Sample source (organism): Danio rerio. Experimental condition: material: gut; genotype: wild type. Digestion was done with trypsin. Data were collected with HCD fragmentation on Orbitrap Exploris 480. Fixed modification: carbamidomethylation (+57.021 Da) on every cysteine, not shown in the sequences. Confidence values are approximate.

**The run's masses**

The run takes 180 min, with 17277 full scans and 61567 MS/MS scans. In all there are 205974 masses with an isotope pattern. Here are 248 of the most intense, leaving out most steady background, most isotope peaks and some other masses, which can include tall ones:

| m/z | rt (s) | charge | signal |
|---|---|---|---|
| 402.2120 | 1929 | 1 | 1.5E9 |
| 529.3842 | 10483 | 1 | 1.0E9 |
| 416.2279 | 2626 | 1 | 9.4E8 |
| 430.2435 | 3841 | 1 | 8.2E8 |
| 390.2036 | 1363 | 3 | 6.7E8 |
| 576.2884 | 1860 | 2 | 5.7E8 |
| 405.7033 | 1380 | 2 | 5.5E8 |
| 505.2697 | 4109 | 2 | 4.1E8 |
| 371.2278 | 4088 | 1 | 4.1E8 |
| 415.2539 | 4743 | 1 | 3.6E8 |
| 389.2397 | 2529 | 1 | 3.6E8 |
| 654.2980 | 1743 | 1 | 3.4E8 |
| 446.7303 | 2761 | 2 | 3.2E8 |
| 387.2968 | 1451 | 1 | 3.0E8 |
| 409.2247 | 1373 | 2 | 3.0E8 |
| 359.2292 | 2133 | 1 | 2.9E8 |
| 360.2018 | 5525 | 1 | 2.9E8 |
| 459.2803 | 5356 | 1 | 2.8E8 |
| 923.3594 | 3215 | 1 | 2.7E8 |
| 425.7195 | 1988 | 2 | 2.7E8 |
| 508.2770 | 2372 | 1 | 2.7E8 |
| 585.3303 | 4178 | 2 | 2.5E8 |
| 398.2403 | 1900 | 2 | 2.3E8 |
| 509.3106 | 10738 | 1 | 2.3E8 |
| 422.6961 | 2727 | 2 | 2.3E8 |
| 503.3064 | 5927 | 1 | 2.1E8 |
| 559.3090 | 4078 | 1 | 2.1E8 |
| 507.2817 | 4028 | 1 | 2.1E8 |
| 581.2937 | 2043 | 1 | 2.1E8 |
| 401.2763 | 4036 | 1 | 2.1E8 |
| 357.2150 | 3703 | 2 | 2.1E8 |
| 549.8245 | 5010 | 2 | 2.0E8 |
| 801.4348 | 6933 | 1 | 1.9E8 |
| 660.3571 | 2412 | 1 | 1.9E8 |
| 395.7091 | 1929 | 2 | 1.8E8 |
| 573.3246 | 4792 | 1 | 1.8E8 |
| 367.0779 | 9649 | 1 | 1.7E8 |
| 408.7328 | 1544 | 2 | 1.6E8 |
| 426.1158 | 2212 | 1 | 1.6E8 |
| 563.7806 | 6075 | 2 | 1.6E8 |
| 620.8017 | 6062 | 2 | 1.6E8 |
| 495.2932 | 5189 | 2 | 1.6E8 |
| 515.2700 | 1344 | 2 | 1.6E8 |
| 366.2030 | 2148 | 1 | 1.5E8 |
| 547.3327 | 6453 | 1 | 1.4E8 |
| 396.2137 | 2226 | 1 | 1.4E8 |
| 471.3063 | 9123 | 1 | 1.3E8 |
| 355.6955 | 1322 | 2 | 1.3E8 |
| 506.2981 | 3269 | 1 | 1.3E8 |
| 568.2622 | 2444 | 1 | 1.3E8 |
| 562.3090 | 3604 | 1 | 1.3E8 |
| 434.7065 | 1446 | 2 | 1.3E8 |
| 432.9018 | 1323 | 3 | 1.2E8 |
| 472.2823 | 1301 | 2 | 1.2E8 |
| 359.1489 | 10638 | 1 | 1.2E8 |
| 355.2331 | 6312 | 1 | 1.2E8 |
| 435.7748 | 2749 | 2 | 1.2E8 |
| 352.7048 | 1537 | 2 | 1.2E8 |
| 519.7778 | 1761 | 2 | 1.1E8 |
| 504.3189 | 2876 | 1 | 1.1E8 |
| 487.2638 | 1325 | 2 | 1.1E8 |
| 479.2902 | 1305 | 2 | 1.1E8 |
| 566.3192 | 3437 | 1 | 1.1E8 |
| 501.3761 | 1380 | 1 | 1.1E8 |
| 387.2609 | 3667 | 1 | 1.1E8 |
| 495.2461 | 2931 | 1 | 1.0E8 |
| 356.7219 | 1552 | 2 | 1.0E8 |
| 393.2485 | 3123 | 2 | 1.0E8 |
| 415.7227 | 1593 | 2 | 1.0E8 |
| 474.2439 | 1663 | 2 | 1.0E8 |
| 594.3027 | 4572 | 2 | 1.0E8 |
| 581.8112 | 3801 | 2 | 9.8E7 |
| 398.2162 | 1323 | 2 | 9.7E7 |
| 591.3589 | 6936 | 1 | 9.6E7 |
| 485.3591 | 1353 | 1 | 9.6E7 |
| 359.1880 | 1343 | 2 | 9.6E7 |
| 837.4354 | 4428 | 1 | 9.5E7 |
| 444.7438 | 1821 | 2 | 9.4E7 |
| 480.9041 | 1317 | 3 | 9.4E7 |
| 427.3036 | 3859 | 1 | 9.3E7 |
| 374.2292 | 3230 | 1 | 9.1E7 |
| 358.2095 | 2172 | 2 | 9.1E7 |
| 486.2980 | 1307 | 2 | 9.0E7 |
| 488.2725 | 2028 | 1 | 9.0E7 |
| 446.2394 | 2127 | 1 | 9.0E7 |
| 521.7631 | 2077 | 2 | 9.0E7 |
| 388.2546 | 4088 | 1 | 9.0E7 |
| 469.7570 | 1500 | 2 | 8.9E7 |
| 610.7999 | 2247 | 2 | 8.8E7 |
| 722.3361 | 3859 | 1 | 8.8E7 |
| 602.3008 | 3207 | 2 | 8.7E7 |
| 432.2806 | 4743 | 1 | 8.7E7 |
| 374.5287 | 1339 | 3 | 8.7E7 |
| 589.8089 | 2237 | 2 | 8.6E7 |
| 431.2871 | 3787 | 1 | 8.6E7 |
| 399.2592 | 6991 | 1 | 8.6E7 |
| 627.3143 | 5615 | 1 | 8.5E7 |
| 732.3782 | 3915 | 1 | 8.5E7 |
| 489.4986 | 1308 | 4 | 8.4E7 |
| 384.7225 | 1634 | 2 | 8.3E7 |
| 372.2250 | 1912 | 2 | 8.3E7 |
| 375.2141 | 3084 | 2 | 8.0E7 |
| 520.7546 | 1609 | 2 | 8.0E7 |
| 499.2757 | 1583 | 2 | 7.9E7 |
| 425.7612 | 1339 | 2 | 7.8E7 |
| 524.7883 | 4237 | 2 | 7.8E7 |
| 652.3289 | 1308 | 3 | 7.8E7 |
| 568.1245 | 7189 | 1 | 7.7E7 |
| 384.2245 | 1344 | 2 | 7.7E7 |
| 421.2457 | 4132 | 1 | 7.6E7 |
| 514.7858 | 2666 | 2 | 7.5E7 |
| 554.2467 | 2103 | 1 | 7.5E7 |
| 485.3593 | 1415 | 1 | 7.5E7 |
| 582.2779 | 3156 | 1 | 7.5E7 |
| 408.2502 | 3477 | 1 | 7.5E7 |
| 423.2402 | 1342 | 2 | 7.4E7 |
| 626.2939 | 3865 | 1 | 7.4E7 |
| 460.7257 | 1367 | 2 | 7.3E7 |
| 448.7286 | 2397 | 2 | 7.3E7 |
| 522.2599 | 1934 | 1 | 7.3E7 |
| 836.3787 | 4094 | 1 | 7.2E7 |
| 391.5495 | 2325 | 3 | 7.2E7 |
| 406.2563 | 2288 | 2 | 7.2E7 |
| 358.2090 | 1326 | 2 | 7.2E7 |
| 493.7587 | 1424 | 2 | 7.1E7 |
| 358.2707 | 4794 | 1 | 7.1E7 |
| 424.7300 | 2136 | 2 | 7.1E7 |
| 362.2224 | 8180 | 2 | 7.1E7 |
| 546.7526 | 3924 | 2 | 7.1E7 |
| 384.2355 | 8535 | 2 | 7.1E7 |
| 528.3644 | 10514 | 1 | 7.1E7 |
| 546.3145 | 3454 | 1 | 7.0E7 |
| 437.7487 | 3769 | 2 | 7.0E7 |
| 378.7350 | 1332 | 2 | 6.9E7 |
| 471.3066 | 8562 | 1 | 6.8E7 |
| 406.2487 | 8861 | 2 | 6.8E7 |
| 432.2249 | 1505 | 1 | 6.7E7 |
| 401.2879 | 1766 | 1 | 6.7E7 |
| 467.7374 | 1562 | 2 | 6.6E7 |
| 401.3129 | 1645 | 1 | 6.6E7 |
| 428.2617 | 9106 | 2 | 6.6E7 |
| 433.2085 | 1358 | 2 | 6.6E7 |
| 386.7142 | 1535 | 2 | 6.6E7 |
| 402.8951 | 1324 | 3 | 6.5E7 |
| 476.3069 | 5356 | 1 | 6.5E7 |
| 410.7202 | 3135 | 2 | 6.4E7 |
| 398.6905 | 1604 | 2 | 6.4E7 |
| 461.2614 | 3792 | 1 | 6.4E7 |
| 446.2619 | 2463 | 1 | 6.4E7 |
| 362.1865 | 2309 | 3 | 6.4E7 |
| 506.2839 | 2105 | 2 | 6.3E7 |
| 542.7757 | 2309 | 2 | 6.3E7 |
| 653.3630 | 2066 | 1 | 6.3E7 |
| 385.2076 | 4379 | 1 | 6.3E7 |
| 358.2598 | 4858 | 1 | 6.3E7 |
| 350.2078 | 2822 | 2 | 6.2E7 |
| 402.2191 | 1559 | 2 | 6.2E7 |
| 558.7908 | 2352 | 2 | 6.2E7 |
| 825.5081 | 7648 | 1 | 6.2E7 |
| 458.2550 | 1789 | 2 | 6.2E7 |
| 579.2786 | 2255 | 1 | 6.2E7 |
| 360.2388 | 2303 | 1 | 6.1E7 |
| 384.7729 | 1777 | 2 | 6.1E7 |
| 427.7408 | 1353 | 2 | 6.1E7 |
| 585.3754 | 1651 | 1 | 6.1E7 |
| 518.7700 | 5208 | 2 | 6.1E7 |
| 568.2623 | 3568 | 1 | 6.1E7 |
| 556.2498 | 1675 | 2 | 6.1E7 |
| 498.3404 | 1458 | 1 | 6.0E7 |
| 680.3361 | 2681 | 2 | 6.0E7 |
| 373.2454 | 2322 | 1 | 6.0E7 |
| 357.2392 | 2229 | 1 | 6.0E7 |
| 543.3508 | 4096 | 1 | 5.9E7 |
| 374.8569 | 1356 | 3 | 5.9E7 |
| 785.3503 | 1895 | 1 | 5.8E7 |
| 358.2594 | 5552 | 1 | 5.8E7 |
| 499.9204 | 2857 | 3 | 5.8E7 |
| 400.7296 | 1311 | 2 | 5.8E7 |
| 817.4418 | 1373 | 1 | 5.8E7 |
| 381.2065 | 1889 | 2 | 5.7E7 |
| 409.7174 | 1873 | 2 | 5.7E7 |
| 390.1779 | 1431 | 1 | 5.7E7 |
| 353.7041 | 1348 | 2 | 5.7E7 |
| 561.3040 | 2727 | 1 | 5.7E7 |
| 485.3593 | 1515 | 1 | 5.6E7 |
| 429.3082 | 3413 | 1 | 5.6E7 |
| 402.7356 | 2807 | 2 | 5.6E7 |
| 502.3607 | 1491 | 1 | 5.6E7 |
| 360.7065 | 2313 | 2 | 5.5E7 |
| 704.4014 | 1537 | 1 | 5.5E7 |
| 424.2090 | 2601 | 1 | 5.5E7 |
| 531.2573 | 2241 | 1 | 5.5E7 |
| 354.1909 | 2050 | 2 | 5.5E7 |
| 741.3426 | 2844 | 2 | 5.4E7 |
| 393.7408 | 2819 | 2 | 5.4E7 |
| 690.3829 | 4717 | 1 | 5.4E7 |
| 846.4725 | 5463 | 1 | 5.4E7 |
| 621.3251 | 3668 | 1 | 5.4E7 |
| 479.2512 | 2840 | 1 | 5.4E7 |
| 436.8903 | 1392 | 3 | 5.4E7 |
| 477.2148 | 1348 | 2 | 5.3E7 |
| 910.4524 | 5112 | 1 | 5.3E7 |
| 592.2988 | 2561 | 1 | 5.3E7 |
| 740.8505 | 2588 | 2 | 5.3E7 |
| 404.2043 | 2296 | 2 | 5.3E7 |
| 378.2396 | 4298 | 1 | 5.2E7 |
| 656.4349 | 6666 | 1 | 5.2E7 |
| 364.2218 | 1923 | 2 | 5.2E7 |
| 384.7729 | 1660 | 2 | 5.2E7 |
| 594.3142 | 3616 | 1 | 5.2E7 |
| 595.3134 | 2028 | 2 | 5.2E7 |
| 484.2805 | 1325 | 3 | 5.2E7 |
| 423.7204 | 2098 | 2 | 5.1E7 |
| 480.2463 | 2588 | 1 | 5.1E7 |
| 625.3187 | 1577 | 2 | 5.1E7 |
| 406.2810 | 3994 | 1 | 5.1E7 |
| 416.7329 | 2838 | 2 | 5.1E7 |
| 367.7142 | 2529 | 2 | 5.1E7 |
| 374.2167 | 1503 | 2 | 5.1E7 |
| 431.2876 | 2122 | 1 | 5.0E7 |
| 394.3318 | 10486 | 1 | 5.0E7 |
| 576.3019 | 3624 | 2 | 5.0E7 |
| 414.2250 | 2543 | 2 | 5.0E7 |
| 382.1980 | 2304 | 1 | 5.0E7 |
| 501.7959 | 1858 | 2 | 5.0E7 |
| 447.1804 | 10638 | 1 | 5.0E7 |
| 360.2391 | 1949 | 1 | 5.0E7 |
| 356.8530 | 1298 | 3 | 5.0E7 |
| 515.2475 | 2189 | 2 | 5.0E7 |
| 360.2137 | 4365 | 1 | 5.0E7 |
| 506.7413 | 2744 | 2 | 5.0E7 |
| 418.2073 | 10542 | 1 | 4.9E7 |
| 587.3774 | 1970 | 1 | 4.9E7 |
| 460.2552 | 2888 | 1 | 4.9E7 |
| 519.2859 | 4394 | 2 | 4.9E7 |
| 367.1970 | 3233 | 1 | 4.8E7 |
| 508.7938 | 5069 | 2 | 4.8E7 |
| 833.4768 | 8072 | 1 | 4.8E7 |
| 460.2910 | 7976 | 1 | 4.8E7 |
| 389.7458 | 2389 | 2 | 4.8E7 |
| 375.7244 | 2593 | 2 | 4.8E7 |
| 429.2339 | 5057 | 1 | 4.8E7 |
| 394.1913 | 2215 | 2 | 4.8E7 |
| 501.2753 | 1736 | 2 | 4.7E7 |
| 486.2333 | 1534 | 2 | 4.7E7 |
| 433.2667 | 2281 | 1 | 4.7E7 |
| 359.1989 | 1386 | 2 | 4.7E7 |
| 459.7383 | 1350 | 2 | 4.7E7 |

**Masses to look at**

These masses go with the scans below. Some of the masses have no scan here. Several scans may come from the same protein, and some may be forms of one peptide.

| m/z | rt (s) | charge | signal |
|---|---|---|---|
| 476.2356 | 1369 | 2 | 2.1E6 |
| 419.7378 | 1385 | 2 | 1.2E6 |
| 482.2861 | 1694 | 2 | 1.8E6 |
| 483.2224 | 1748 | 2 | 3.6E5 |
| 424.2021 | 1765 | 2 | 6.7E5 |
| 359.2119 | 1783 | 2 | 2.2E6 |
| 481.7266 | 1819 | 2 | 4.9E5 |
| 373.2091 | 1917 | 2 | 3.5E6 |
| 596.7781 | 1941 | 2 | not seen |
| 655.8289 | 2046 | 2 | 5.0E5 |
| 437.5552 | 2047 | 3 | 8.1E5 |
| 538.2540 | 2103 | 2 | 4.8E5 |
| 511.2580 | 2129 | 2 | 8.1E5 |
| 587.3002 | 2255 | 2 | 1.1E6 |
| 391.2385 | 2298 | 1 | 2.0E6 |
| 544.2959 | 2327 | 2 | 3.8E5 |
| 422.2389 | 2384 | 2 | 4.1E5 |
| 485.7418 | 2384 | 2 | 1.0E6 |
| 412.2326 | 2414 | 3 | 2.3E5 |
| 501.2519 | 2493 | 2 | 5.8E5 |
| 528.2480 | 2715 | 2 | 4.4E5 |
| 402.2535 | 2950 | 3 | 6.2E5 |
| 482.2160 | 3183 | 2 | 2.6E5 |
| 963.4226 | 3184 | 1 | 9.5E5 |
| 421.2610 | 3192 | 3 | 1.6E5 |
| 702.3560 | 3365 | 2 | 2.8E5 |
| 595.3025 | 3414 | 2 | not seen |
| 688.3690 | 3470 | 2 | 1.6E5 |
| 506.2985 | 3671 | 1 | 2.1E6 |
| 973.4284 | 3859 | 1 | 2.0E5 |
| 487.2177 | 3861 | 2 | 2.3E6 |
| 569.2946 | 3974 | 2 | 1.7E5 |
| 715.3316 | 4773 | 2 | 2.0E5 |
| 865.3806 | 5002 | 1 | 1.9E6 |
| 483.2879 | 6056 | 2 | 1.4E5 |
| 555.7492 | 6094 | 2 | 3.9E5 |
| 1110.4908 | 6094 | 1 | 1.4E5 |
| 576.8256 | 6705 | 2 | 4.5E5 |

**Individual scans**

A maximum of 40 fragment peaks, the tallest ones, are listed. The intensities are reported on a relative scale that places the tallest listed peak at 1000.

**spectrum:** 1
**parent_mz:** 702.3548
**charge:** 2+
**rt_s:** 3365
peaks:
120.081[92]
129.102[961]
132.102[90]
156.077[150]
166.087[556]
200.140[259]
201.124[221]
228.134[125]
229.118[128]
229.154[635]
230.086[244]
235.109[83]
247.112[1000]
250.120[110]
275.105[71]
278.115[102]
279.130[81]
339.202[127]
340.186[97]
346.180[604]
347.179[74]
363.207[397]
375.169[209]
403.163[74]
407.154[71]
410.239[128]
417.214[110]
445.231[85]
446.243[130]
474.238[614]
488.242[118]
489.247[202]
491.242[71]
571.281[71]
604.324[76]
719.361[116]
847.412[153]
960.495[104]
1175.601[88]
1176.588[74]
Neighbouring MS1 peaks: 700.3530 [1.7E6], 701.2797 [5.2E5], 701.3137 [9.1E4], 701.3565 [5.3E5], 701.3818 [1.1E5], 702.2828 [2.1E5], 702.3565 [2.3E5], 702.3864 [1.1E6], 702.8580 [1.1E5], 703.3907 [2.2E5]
Sequences that fit:
1. VENTLQDLEQSK (good)
Fragment matches: 129.102 y1-H2O | 201.124 a2 | 847.412 y7 | 229.118 b2 | 719.361 y6 | 960.495 y8 | 1175.601 y10 | 604.324 y5 | 491.242 y4

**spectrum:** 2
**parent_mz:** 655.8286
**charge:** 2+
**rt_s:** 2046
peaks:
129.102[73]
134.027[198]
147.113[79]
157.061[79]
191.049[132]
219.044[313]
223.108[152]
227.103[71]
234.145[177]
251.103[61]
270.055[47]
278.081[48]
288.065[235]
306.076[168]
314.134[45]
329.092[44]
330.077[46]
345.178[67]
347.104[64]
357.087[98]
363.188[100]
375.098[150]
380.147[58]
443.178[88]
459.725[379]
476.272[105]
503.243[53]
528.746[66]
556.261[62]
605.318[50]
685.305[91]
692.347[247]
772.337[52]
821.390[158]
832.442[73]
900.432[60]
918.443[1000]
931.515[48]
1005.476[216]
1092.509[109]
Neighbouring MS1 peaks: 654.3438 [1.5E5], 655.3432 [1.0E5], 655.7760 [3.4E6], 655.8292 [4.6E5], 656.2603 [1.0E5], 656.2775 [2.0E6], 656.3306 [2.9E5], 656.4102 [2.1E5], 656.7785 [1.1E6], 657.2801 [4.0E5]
Sequences that fit:
1. SYEVVDKDDIK (fair)
Fragment matches: 223.108 a2 | 147.113 y1 | 129.102 y1-H2O | 832.442 y7 | 251.103 b2 | 380.147 b3 | 931.515 y8

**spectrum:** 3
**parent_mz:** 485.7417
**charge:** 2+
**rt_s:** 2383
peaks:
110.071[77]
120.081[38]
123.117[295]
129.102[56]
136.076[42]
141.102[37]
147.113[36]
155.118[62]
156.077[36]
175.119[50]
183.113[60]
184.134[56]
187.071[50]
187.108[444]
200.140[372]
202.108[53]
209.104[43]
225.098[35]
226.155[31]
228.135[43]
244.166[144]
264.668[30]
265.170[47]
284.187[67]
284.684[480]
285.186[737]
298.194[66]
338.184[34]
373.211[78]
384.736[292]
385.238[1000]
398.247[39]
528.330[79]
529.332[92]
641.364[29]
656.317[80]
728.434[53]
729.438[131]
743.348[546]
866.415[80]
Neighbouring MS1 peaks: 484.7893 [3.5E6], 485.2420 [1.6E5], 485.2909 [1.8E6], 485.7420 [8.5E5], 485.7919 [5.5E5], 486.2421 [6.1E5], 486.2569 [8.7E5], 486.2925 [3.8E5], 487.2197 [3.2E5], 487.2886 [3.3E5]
Sequences that fit:
1. NISGNFYR (good)
Fragment matches: 743.348 y6 | 200.140 a2 | 656.317 y5 | 175.119 y1 | 228.135 b2 | 136.076 Y immonium | 120.081 F immonium | 338.184 y2

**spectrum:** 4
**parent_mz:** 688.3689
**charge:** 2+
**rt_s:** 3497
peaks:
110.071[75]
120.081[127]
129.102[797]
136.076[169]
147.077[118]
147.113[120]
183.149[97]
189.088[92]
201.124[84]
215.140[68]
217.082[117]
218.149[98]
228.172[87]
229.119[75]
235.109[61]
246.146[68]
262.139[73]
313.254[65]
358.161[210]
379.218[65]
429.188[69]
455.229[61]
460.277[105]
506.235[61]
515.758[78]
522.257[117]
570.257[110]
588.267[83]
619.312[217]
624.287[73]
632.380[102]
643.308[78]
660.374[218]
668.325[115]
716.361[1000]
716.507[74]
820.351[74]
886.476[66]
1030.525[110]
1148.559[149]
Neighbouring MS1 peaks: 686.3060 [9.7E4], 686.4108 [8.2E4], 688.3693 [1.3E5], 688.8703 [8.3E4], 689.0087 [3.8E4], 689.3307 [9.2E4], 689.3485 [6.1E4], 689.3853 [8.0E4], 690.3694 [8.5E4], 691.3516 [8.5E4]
Sequences that fit:
1. KVFDGIPPPYDK (firm)
Fragment matches: 716.361 y6 | 129.102 y1-H2O | 660.374 b6 | 619.312 y5 | 136.076 Y immonium | 1148.559 y10 | 120.081 F immonium | 147.113 y1 | 522.257 y4 | 570.257 int. PPPYD | 632.380 a6 | 228.172 b2 | 262.139 y2 | 886.476 y8 | 379.218 b7++ | 455.229 int. PPPY

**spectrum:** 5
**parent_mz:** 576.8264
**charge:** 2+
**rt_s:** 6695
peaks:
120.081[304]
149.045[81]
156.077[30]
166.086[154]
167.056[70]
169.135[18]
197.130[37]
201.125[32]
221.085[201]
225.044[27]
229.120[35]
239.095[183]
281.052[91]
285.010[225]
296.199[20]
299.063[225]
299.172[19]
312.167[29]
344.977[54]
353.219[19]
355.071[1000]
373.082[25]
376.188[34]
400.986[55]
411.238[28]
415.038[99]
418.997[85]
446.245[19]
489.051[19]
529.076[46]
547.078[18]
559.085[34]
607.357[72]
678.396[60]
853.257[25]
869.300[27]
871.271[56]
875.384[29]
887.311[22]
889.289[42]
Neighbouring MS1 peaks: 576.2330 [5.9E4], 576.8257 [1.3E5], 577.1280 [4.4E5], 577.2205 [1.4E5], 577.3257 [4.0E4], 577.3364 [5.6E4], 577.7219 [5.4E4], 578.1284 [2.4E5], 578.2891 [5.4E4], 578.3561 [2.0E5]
Sequences that fit:
1. LDFVAPVVGVH (good)
Fragment matches: 120.081 F immonium | 607.357 y6 | 678.396 y7 | 229.120 b2 | 376.188 b3 | 201.125 a2 | 156.077 y1 | 312.167 y3 | 411.238 y4

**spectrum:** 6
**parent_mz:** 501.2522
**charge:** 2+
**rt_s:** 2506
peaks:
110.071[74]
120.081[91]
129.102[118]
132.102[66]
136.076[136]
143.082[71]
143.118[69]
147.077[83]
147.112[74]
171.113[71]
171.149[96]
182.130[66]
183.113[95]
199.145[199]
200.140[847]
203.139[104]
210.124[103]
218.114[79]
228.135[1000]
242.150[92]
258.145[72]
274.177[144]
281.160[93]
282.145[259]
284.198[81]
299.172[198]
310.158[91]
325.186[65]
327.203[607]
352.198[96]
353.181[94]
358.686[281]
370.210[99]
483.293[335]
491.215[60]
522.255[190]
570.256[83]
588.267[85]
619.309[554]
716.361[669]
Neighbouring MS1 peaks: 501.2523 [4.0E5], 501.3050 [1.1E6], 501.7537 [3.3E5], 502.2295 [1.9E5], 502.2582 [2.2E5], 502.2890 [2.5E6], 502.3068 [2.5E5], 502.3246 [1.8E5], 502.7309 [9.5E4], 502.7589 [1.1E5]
Relative to scan 4, the neutral mass is about 374.23 Da lighter. Shared peaks include scan 4's y1, y4, y5 and y6.
Sequences that fit:
1. DGIPPPYDK (firm)
Fragment matches: 716.361 y6 | 619.309 y5 | 358.686 y6++ | 522.255 y4 | 136.076 Y immonium | 129.102 y1-H2O | 310.158 y5++ | 570.256 int. PPPYD | 147.112 y1 | 258.145 a3

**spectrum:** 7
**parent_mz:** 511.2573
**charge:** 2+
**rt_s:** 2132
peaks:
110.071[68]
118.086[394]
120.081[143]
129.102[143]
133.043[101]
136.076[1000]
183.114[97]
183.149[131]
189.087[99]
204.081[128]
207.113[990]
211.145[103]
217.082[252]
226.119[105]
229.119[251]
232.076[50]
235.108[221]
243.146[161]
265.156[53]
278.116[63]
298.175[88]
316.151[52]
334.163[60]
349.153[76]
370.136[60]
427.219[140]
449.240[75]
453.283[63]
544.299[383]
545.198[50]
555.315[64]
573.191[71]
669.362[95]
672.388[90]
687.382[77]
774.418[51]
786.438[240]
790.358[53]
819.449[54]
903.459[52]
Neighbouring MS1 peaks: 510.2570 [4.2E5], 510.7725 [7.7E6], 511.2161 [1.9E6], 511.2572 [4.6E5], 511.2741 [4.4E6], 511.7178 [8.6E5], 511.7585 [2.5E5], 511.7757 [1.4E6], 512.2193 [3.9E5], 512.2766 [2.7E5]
Sequences that fit:
1. DSTEETIVK (speculative)
2. SDTEEILSK (speculative)
Fragment matches (best match): 129.102 y1-H2O | 819.449 y7

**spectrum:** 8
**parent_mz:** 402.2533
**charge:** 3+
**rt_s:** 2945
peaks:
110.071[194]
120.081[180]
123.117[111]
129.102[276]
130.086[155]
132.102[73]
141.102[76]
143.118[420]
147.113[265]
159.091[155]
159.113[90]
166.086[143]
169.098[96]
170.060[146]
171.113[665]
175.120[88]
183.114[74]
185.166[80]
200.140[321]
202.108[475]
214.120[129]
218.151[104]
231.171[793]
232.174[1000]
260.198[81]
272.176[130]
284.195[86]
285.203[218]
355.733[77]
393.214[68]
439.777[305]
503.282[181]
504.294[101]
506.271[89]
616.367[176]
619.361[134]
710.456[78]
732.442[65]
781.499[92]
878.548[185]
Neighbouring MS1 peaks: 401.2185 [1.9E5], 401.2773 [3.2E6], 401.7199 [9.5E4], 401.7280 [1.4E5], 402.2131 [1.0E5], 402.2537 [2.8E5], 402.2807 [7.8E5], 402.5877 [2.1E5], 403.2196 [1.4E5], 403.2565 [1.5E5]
Sequences that fit:
1. VNLPAHTVIIK (firm)
Fragment matches: 439.777 y8++ | 129.102 y1-H2O | 147.113 y1 | 110.071 H immonium | 878.548 y8 | 130.086 y1-NH3 | 214.120 b2 | 781.499 y7 | 260.198 y2 | 710.456 y6 | 355.733 y6++

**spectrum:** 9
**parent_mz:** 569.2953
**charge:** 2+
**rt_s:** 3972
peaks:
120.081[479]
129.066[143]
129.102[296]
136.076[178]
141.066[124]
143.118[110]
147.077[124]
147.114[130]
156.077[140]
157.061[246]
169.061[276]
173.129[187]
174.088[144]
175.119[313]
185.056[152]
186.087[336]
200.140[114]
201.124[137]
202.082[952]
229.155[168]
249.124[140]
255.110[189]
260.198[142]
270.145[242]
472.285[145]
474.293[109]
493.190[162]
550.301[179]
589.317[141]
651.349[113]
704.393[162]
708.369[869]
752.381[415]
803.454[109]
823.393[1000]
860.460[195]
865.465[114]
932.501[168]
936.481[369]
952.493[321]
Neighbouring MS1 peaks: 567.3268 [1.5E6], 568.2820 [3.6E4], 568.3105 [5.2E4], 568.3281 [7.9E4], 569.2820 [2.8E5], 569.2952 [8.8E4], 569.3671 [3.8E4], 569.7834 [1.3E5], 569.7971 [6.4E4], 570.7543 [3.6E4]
Sequences that fit:
1. GQSIYDVDLK (firm)
Fragment matches: 752.381 y6 | 186.087 b2 | 952.493 y8 | 129.102 y1-H2O | 169.061 b2-NH3 | 255.110 b3-H2O | 136.076 Y immonium | 493.190 int. YDVD | 260.198 y2 | 589.317 y5 | 147.114 y1 | 865.465 y7 | 474.293 y4
Probable co-eluting peptide: SNIDGTFLDR [z=2] - 175.119 y1 | 202.082 b2 | 550.301 y4 | 651.349 y5 | 708.369 y6 | 823.393 y7 | 936.481 y8

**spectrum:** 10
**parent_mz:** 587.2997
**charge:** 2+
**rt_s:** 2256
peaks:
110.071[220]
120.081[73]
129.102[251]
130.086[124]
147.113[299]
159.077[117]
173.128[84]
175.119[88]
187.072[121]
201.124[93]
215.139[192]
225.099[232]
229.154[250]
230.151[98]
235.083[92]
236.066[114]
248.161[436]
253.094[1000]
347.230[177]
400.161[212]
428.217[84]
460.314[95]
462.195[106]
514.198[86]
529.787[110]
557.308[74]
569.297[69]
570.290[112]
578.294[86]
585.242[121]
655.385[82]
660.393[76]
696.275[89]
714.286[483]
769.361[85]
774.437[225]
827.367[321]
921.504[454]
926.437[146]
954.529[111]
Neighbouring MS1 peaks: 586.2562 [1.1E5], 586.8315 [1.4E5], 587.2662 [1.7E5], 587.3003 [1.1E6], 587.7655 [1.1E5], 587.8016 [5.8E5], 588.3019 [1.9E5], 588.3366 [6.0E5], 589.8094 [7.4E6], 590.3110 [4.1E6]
Sequences that fit:
1. DHFNAEIVTK (firm)
Fragment matches: 253.094 b2 | 714.286 b6 | 921.504 y8 | 248.161 y2 | 827.367 b7 | 147.113 y1 | 129.102 y1-H2O | 225.099 a2 | 774.437 y7 | 110.071 H immonium | 400.161 b3 | 347.230 y3 | 926.437 b8 | 130.086 y1-NH3 | 585.242 b5 | 529.787 y9++ | 230.151 y2-H2O | 460.314 y4 | 201.124 int. VT | 235.083 b2-H2O | 696.275 b6-H2O | 578.294 parent-H2O++ | 173.128 int. VT-CO | 428.217 int. NAEI | 660.393 y6 | 120.081 F immonium

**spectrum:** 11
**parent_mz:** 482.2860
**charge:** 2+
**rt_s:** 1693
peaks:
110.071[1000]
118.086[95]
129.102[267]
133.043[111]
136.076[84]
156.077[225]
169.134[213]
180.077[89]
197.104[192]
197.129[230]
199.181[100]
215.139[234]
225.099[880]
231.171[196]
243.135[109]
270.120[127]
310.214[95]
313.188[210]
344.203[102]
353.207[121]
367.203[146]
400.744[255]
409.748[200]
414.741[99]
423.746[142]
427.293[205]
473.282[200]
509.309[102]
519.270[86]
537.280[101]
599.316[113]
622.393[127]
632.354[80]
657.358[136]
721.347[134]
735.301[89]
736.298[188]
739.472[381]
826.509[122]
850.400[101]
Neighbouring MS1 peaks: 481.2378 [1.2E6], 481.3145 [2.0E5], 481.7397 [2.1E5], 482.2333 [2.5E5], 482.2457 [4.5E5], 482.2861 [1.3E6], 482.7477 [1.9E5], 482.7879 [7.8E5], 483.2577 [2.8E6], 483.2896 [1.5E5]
Sequences that fit:
1. HSPSKPVLV (firm)
Fragment matches: 110.071 H immonium | 225.099 b2 | 739.472 y7 | 197.129 int. PV | 169.134 int. PV-CO | 313.188 int. PSK | 427.293 y4 | 473.282 parent-H2O++ | 231.171 y2 | 197.104 a2 | 367.203 b7++ | 423.746 b8++ | 622.393 int. PSKPVL | 826.509 y8 | 509.309 int. PSKPV | 537.280 b5 | 414.741 b8-H2O++ | 118.086 y1 | 310.214 int. PVL | 519.270 b5-H2O

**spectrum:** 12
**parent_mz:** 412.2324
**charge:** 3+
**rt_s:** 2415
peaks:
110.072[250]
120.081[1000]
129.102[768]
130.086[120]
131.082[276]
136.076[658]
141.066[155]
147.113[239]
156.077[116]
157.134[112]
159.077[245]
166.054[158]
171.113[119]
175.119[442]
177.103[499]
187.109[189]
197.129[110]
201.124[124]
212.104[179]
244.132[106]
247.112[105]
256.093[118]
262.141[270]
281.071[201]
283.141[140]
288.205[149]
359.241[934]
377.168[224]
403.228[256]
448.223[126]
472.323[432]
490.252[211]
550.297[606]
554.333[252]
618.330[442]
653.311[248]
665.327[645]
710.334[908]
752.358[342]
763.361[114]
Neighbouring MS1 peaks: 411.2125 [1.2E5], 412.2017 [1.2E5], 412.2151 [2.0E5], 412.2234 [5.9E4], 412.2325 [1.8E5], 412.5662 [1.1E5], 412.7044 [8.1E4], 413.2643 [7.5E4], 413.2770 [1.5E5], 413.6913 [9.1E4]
Sequences that fit:
1. VKYENELALR (fair)
Fragment matches: 359.241 y3 | 136.076 Y immonium | 175.119 y1 | 472.323 y4 | 288.205 y2 | 763.361 b6

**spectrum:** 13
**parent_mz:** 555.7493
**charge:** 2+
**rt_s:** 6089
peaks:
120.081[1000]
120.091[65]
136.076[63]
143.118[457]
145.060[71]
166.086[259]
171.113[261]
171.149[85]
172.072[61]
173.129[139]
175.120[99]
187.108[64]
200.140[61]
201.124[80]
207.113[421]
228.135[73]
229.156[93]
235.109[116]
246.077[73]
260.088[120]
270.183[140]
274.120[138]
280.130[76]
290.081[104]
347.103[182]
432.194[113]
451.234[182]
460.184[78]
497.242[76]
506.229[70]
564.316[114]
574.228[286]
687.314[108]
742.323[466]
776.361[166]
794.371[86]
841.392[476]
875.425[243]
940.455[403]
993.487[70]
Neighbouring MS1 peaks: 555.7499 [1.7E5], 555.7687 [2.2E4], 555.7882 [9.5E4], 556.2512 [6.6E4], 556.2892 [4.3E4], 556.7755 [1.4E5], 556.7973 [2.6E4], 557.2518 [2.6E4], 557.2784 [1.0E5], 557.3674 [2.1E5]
Sequences that fit:
1. CEGINISGNF (firm)
Fragment matches: 120.081 F immonium | 574.228 b5 | 166.086 y1 | 347.103 b3 | 432.194 a4 | 687.314 b6 | 290.081 b2 | 460.184 b4 | 280.130 y2

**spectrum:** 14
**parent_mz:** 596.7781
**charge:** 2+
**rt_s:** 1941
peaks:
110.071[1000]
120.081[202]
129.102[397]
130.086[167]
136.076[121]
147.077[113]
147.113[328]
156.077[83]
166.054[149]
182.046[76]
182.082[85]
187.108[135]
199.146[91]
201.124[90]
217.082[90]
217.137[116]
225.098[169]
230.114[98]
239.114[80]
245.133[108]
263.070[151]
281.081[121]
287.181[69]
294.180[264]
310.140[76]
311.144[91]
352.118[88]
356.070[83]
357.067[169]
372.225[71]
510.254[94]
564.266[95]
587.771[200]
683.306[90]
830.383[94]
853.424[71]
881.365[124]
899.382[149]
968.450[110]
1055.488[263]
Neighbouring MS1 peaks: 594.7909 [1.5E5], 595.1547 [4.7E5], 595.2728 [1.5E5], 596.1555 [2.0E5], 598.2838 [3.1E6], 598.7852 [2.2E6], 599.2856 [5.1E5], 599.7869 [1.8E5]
Sequences that fit:
1. HSDTIESEFK (firm)
Fragment matches: 110.071 H immonium | 129.102 y1-H2O | 147.113 y1 | 294.180 y2 | 1055.488 y9 | 120.081 F immonium | 587.771 parent-H2O++ | 225.098 b2 | 130.086 y1-NH3 | 899.382 b8 | 881.365 b8-H2O | 968.450 y8 | 510.254 y4 | 311.144 y5-H2O++ | 683.306 b6 | 217.082 int. DT | 853.424 y7

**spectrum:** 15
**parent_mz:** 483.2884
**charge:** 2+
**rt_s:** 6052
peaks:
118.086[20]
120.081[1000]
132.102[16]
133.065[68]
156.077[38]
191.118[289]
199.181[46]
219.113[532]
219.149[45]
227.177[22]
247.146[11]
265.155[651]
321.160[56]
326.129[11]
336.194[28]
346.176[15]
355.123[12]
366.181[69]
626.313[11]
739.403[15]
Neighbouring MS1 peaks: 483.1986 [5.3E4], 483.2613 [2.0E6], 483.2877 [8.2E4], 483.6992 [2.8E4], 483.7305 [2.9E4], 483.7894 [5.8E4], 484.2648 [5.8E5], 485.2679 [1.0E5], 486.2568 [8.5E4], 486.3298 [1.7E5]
Sequences that fit:
1. LIIIDEIH (fair)
Fragment matches: 199.181 a2 | 156.077 y1 | 227.177 b2 | 739.403 y6 | 626.313 y5

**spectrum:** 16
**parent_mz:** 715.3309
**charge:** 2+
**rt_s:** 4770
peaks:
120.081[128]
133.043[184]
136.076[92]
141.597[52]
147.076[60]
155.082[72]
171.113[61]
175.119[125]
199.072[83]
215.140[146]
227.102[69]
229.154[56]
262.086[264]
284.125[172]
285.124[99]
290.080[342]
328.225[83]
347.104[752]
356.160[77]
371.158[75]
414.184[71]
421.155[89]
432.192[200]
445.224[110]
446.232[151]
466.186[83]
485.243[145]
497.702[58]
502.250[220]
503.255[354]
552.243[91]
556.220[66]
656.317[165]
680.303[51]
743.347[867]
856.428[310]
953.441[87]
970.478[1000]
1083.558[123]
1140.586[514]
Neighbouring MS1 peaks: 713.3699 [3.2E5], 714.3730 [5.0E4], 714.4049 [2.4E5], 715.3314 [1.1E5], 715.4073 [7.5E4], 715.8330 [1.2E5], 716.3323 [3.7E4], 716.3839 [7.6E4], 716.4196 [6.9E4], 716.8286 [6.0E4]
Relative to scan 13, the neutral mass is about 319.16 Da heavier. Recurring here: scan 13's b2 and b3. Moved by the same mass: scan 13's y1 to 485.243 (y3 here).
Sequences that fit:
1. CEGINISGNFYR (firm)
Fragment matches: 970.478 y8 | 743.347 y6 | 347.104 b3 | 1140.586 y10 | 290.080 b2 | 856.428 y7 | 262.086 a2 | 133.043 a1 | 656.317 y5 | 485.243 y3 | 120.081 F immonium | 175.119 y1 | 1083.558 y9 | 136.076 Y immonium | 953.441 y8-NH3 | 556.220 b5-H2O | 171.113 int. GI

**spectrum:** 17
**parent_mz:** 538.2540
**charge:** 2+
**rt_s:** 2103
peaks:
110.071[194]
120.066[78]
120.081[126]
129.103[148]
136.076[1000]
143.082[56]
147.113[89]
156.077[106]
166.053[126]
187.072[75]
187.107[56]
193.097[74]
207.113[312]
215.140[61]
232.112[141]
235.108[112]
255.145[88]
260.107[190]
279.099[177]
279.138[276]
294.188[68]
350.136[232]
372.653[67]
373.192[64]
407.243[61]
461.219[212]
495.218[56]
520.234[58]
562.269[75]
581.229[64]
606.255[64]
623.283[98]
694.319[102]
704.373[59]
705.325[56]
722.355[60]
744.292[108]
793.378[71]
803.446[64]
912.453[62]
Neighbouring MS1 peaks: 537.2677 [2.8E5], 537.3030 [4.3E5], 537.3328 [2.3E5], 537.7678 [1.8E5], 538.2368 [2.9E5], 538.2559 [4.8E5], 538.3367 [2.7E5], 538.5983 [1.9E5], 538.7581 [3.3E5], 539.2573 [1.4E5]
Sequences that fit:
1. YAQDEHLVT (speculative)
Fragment matches: 136.076 Y immonium | 207.113 a2 | 110.071 H immonium | 235.108 b2 | 744.292 b6 | 120.066 y1 | 372.653 b6++ | 912.453 y8 | 495.218 int. DEHL

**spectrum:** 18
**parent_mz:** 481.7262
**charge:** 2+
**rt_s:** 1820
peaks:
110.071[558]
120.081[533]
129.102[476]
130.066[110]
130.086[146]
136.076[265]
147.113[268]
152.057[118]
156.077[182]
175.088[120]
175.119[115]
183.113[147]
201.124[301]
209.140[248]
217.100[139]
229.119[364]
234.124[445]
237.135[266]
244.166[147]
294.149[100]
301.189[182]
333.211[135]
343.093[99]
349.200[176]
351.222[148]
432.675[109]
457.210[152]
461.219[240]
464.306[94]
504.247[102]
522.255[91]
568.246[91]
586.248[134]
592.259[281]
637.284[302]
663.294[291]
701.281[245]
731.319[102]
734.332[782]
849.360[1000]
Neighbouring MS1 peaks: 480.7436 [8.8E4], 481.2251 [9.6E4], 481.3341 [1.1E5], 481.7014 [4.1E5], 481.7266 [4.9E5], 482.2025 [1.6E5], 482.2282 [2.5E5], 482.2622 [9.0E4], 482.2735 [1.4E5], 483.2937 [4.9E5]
Sequences that fit:
1. IDAAMCGPK (firm)
Fragment matches: 849.360 y8 | 734.332 y7 | 129.102 y1-H2O | 229.119 b2 | 201.124 a2 | 663.294 y6 | 592.259 y5 | 147.113 y1 | 701.281 b7-H2O | 461.219 y4 | 301.189 y3 | 244.166 y2 | 130.086 y1-NH3

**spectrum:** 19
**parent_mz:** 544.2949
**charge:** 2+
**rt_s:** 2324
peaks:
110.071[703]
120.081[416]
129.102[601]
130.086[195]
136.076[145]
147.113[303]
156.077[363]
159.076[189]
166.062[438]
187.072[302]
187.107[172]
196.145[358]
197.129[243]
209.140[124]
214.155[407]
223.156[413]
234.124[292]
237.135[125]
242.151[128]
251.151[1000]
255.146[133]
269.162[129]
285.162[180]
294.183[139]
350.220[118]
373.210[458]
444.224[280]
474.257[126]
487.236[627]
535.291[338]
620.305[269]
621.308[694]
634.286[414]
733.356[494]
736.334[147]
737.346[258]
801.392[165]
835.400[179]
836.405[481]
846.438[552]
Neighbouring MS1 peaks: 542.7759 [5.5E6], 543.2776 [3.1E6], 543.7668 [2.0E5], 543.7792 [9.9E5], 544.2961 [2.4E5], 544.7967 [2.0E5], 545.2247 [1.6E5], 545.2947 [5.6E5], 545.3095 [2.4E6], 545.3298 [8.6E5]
Sequences that fit:
1. QIIVCTPEK (firm)
Fragment matches: 129.102 y1-H2O | 846.438 y7 | 733.356 y6 | 373.210 y3 | 634.286 y5 | 214.155 a2 | 535.291 parent-H2O++ | 147.113 y1 | 130.086 y1-NH3 | 242.151 b2 | 474.257 y4

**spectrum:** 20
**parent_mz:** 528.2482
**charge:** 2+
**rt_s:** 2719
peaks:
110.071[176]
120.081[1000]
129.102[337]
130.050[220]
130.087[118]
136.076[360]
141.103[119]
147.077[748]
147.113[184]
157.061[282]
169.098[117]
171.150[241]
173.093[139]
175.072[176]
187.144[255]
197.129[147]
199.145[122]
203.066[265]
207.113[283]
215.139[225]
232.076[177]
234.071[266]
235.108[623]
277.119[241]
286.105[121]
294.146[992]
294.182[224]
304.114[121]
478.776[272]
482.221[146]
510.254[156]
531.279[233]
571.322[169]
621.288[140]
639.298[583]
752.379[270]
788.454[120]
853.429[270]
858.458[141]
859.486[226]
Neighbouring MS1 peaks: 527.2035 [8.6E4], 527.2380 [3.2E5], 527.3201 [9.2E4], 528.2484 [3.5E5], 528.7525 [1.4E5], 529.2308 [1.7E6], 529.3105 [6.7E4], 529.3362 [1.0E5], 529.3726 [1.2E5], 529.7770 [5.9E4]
Relative to scan 14, the neutral mass is about 137.06 Da lighter. Recurring here: that scan's y1, y2, y4 and y7.
Sequences that fit:
1. SDTIESEFK (firm)
Fragment matches: 120.081 F immonium | 639.298 y5 | 129.102 y1-H2O | 752.379 y6 | 853.429 y7 | 203.066 b2 | 294.182 y2 | 147.113 y1 | 175.072 a2 | 510.254 y4 | 621.288 y5-H2O | 286.105 b3-H2O | 304.114 b3 | 130.087 y1-NH3

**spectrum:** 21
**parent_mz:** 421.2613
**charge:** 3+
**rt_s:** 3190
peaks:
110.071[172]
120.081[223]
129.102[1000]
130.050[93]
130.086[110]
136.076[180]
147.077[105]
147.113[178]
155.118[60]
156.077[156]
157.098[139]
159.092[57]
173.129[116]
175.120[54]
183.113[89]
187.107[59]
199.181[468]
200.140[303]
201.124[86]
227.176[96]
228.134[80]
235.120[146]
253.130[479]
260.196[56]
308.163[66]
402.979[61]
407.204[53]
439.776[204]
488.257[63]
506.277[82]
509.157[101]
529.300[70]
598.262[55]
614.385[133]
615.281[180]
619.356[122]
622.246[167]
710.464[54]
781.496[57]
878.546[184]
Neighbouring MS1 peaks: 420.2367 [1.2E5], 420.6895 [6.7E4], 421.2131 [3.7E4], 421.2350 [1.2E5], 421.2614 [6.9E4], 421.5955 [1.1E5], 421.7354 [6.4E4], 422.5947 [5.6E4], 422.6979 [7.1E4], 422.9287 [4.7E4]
Relative to scan 8, this peptide measures about 57.02 Da heavier. The peaks in common include that scan's y1, y2, y6, y7, y8 and y8++.
Sequences that fit:
1. GVNLPAHTVIIK (firm)
Fragment matches: 129.102 a2 | 253.130 b3-H2O | 199.181 int. II-CO | 200.140 int. NL-CO | 439.776 y8++ | 878.546 y8 | 147.113 y1 | 110.071 H immonium | 157.098 b2 | 619.356 int. PAHTVI | 173.129 int. TV-CO | 130.086 y1-NH3 | 227.176 int. II | 183.113 int. TV-H2O | 201.124 int. TV | 506.277 int. PAHTV | 228.134 int. NL | 781.496 y7 | 260.196 y2 | 710.464 y6 | 407.204 int. PAHT

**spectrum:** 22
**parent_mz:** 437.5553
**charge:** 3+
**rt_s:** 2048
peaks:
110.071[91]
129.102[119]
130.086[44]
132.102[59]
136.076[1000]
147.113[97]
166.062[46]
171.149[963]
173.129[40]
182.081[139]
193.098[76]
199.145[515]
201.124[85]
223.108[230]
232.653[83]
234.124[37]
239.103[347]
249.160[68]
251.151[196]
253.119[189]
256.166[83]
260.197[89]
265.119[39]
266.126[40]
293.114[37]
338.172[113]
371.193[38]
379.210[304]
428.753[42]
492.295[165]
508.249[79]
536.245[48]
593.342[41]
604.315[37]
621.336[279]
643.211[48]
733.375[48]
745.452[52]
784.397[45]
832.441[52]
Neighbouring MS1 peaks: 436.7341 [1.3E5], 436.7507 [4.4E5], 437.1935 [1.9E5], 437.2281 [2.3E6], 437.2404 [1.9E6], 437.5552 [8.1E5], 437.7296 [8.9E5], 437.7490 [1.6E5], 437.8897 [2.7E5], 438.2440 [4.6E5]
Sequences that fit:
1. SYEVVDKDDIK (fair)
Fragment matches: 136.076 Y immonium | 223.108 a2 | 129.102 y1-H2O | 147.113 y1 | 260.197 y2 | 832.441 y7 | 733.375 y6 | 130.086 y1-NH3

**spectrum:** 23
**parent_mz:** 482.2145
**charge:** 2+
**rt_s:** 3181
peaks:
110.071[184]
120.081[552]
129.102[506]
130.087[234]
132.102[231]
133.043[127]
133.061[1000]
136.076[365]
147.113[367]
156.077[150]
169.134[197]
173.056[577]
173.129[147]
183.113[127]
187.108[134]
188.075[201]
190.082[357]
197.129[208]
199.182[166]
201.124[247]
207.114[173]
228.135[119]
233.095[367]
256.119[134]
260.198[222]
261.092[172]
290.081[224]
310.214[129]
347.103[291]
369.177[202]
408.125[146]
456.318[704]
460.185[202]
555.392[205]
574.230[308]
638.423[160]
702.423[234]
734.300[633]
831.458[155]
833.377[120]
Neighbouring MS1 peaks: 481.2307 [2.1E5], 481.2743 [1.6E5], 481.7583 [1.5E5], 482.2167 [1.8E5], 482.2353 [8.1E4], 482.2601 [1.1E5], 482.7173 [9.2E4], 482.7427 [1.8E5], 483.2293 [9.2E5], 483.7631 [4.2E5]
Relative to scan 13, the neutral mass is about 147.07 Da lighter. Shared peaks include scan 13's b2, b3, b4 and b5. Moved by the same mass: scan 13's y2 to 133.061 (y1 here).
Sequences that fit:
1. CEGINISGN (firm)
Fragment matches: 133.061 y1 | 173.056 y2-NH3 | 190.082 y2 | 574.230 b5 | 347.103 b3 | 290.081 b2 | 460.185 b4 | 133.043 a1

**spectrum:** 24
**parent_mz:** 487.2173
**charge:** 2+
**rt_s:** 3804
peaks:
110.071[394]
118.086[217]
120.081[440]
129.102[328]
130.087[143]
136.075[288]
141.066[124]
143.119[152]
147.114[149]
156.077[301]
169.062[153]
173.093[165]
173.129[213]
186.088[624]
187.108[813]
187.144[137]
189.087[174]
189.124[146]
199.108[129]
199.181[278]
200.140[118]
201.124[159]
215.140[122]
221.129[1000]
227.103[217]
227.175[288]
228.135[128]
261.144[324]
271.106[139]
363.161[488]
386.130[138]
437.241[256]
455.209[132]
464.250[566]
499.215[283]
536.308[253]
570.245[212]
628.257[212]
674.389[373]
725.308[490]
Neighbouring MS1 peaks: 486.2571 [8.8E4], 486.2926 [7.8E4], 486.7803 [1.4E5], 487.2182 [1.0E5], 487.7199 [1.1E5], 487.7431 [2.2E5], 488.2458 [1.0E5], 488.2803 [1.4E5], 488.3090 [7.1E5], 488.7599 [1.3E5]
Sequences that fit:
1. TFPELDDH (firm)
Fragment matches: 221.129 a2 | 725.308 y6 | 363.161 y6++ | 120.081 F immonium | 110.071 H immonium | 156.077 y1 | 499.215 y4 | 628.257 y5 | 570.245 int. PELDD | 271.106 y2 | 386.130 y3

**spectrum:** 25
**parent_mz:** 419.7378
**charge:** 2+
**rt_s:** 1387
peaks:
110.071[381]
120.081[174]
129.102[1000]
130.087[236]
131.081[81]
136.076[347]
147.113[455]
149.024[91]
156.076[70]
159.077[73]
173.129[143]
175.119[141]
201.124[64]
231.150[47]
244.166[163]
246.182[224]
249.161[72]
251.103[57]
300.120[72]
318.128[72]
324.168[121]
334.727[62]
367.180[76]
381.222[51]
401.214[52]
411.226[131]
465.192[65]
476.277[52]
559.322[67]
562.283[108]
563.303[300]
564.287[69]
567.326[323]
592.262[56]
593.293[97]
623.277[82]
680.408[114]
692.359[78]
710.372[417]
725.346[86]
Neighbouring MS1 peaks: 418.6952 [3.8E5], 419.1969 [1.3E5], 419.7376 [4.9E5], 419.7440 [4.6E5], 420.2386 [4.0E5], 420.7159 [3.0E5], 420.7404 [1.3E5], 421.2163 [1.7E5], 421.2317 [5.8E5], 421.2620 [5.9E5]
Sequences that fit:
1. KFSTEVK (firm)
Fragment matches: 129.102 y1-H2O | 147.113 y1 | 710.372 y6 | 563.303 y5 | 130.087 y1-NH3 | 246.182 y2 | 120.081 F immonium | 411.226 parent-NH3++ | 593.293 b5 | 692.359 b6 | 300.120 int. STE-H2O | 318.128 int. STE | 476.277 y4

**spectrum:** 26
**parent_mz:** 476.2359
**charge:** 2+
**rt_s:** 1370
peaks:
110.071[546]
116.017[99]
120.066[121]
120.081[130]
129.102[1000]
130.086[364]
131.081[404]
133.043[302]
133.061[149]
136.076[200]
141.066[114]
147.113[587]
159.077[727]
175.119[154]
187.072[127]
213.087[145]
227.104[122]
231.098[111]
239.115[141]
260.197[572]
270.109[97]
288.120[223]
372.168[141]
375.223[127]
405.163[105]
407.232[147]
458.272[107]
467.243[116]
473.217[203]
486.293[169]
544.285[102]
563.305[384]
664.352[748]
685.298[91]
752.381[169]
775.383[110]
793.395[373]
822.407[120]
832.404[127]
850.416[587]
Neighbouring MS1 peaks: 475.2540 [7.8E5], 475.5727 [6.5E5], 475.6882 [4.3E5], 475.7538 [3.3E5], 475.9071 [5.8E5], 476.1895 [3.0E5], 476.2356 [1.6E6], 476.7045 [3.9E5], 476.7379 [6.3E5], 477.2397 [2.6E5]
Sequences that fit:
1. TGETSTDLK (firm)
Fragment matches: 129.102 y1-H2O | 664.352 y6 | 159.077 b2 | 147.113 y1 | 850.416 y8 | 260.197 y2 | 131.081 a2 | 563.305 y5 | 793.395 y7 | 130.086 y1-NH3 | 288.120 b3 | 213.087 int. ET-H2O | 375.223 y3 | 187.072 int. GE | 832.404 y8-H2O | 141.066 b2-H2O | 231.098 int. ET | 775.383 y7-H2O | 405.163 int. TSTD | 270.109 b3-H2O

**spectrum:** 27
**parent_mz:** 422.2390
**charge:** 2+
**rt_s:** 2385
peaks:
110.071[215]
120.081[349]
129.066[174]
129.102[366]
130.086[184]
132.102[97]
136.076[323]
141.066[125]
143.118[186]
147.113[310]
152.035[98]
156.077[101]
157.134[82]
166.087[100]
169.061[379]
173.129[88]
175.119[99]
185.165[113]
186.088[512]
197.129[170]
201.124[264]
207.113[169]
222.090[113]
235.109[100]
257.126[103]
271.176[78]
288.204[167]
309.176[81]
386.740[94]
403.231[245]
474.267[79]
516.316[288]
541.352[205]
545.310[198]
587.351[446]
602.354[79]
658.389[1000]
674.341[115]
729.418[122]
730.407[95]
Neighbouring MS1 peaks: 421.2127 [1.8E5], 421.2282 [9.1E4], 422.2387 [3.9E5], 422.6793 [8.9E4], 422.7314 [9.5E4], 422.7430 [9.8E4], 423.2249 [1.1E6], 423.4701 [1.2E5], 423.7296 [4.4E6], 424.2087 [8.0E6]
Sequences that fit:
1. GQAALDRL (firm)
Fragment matches: 658.389 y6 | 186.088 b2 | 587.351 y5 | 169.061 b2-NH3 | 516.316 y4 | 403.231 y3 | 288.204 y2 | 257.126 b3 | 132.102 y1 | 271.176 y2-NH3

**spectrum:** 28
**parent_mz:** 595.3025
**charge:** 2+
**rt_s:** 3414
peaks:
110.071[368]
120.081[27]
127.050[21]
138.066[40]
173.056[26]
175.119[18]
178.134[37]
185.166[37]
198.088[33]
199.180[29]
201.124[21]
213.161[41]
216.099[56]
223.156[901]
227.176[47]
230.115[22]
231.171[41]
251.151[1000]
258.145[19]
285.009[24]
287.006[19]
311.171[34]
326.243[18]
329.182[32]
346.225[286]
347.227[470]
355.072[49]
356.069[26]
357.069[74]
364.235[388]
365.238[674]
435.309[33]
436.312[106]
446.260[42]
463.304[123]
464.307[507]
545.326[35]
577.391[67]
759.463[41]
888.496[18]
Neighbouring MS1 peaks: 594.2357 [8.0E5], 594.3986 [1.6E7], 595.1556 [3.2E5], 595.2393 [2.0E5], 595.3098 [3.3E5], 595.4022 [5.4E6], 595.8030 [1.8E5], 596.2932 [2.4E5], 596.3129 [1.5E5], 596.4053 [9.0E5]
Sequences that fit:
1. GDEETLVGIEK (fair)
Fragment matches: 446.260 y4 | 759.463 y7 | 545.326 y5 | 173.056 b2 | 258.145 y2-H2O | 888.496 y8

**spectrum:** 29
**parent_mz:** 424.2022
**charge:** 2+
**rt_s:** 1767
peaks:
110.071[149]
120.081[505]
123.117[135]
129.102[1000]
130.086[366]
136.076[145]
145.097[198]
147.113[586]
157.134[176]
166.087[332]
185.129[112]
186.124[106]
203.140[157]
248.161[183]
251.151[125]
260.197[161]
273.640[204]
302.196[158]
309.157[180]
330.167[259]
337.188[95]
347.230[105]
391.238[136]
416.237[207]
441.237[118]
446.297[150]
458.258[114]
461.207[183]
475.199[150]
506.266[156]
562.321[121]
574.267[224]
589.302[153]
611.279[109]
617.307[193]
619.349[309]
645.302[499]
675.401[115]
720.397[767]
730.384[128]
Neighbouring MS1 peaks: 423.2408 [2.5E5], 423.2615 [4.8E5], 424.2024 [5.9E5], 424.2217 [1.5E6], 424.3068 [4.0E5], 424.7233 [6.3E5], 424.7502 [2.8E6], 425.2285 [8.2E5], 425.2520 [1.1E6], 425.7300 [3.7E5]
Sequences that fit:
1. IHGSSEAF (tentative)
Fragment matches: 120.081 F immonium | 166.087 y1 | 110.071 H immonium | 251.151 b2 | 611.279 b6

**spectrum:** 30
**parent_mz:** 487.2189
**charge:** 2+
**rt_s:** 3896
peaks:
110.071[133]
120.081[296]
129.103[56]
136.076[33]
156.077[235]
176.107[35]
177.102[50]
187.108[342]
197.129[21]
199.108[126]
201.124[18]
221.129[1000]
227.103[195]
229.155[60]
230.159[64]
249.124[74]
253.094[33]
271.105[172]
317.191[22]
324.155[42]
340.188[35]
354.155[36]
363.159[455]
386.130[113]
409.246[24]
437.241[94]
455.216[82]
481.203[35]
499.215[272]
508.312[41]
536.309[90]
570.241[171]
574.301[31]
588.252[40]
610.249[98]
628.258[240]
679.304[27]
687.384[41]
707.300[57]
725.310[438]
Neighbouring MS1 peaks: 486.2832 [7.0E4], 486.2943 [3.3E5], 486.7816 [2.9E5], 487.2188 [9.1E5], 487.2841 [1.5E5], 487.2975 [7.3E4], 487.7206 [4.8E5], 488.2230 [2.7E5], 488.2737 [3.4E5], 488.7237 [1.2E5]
The same precursor as scan 24, but 2 min later. Shared peaks include that scan's y1, y2, y3, y4, y5, y6 and y6++.
Sequences that fit:
1. TFPELDDH (firm)
Fragment matches: 221.129 a2 | 363.159 y6++ | 725.310 y6 | 120.081 F immonium | 499.215 y4 | 628.258 y5 | 156.077 y1 | 227.103 int. PE | 271.105 y2 | 570.241 int. PELDD | 110.071 H immonium | 199.108 int. PE-CO | 386.130 y3 | 610.249 y5-H2O | 455.216 int. PELD | 249.124 b2 | 707.300 y6-H2O | 354.155 y6-H2O++ | 481.203 y4-H2O | 340.188 int. PEL | 253.094 y2-H2O

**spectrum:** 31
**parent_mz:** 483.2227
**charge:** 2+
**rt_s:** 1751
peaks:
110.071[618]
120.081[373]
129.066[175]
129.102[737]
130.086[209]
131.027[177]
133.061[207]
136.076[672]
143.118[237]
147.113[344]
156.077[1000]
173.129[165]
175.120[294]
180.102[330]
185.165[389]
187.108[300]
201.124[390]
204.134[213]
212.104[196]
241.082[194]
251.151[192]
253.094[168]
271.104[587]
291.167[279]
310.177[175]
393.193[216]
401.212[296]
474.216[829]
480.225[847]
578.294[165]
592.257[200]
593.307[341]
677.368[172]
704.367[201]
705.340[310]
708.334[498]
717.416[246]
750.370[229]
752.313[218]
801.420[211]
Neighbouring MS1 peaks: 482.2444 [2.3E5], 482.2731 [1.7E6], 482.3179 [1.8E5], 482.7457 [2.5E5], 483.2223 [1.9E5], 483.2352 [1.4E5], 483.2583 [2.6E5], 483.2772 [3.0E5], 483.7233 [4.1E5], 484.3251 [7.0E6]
Sequences that fit:
1. QEDLSMSR (firm)
Fragment matches: 480.225 y4 | 474.216 parent-H2O++ | 708.334 y6 | 593.307 y5 | 175.120 y1 | 393.193 y3 | 241.082 b2-NH3

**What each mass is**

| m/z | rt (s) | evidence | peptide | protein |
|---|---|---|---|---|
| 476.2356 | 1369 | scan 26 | TGETSTDLK | snrnp200 |
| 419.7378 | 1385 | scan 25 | KFSTEVK | snrnp200 |
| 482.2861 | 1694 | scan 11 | HSPSKPVLV | snrnp200 |
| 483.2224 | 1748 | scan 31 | QEDLSMSR | krt97 (or a close relative) |
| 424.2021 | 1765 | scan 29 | IHGSSEAF (uncertain) | snrnp200, if the peptide is right |
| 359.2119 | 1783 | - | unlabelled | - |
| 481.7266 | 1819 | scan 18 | IDAAMCGPK | hpx |
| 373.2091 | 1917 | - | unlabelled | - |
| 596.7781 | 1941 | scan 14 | HSDTIESEFK | hpx |
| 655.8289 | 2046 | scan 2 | SYEVVDKDDIK (uncertain) | snrnp200, if the peptide is right |
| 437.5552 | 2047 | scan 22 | SYEVVDKDDIK (uncertain) | snrnp200, if the peptide is right |
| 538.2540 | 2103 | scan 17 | YAQDEHLVT (only a guess) | snrnp200, if the peptide is right |
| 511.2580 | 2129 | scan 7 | DSTEETIVK (only a guess) | - |
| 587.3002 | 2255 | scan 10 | DHFNAEIVTK | snrnp200 |
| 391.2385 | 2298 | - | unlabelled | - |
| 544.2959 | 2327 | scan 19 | QIIVCTPEK | snrnp200 |
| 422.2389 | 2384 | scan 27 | GQAALDRL | rpl13a |
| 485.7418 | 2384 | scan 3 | NISGNFYR | rpl13a |
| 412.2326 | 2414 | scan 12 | VKYENELALR (uncertain) | krt97 (or a close relative), if the peptide is right |
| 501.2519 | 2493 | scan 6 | DGIPPPYDK | rpl13a |
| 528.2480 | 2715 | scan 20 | SDTIESEFK | hpx |
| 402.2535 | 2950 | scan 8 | VNLPAHTVIIK | snrnp200 |
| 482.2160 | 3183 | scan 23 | CEGINISGN | rpl13a |
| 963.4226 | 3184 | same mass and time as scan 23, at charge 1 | CEGINISGN | rpl13a |
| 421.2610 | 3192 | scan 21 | GVNLPAHTVIIK | snrnp200 |
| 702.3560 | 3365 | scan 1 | VENTLQDLEQSK | snrnp200 |
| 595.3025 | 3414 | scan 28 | GDEETLVGIEK (uncertain) | snrnp200, if the peptide is right |
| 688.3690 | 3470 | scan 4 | KVFDGIPPPYDK | rpl13a |
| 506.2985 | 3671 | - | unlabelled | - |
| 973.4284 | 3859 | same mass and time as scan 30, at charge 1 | TFPELDDH | hpx |
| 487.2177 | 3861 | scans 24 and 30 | TFPELDDH | hpx |
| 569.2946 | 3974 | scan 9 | GQSIYDVDLK | hpx |
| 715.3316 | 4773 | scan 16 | CEGINISGNFYR | rpl13a |
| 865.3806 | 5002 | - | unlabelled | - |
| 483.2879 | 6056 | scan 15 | LIIIDEIH (uncertain) | snrnp200, if the peptide is right |
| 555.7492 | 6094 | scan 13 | CEGINISGNF | rpl13a |
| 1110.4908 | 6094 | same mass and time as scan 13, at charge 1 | CEGINISGNF | rpl13a |
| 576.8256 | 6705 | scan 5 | LDFVAPVVGVH | snrnp200 |

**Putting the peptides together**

- Scans 1, 5, 8, 10, 11, 19, 21, 25 and 26: 9 peptides of Activating signal cointegrator 1 complex subunit 3 (snrnp200, B0S754). These scans cover residues 581-589, 815-826, 1405-1413, 1549-1557, 1730-1739, 1785-1796, 2088-2098 and 2117-2123 of its 2134 residues. Scans 2, 15, 17, 22, 28 and 29 may belong here too.
- Scans 3, 4, 6, 13, 16, 23 and 27: 7 peptides of Large ribosomal subunit protein uL13 (rpl13a, Q1LYB7). These scans cover residues 40-51 and 97-116 of its 205 residues.
- Scans 9, 14, 18, 20, 24 and 30: 5 peptides of Hemopexin (hpx, Q6PHG2). These scans cover residues 89-96, 293-302, 372-381 and 399-407 of its 447 residues.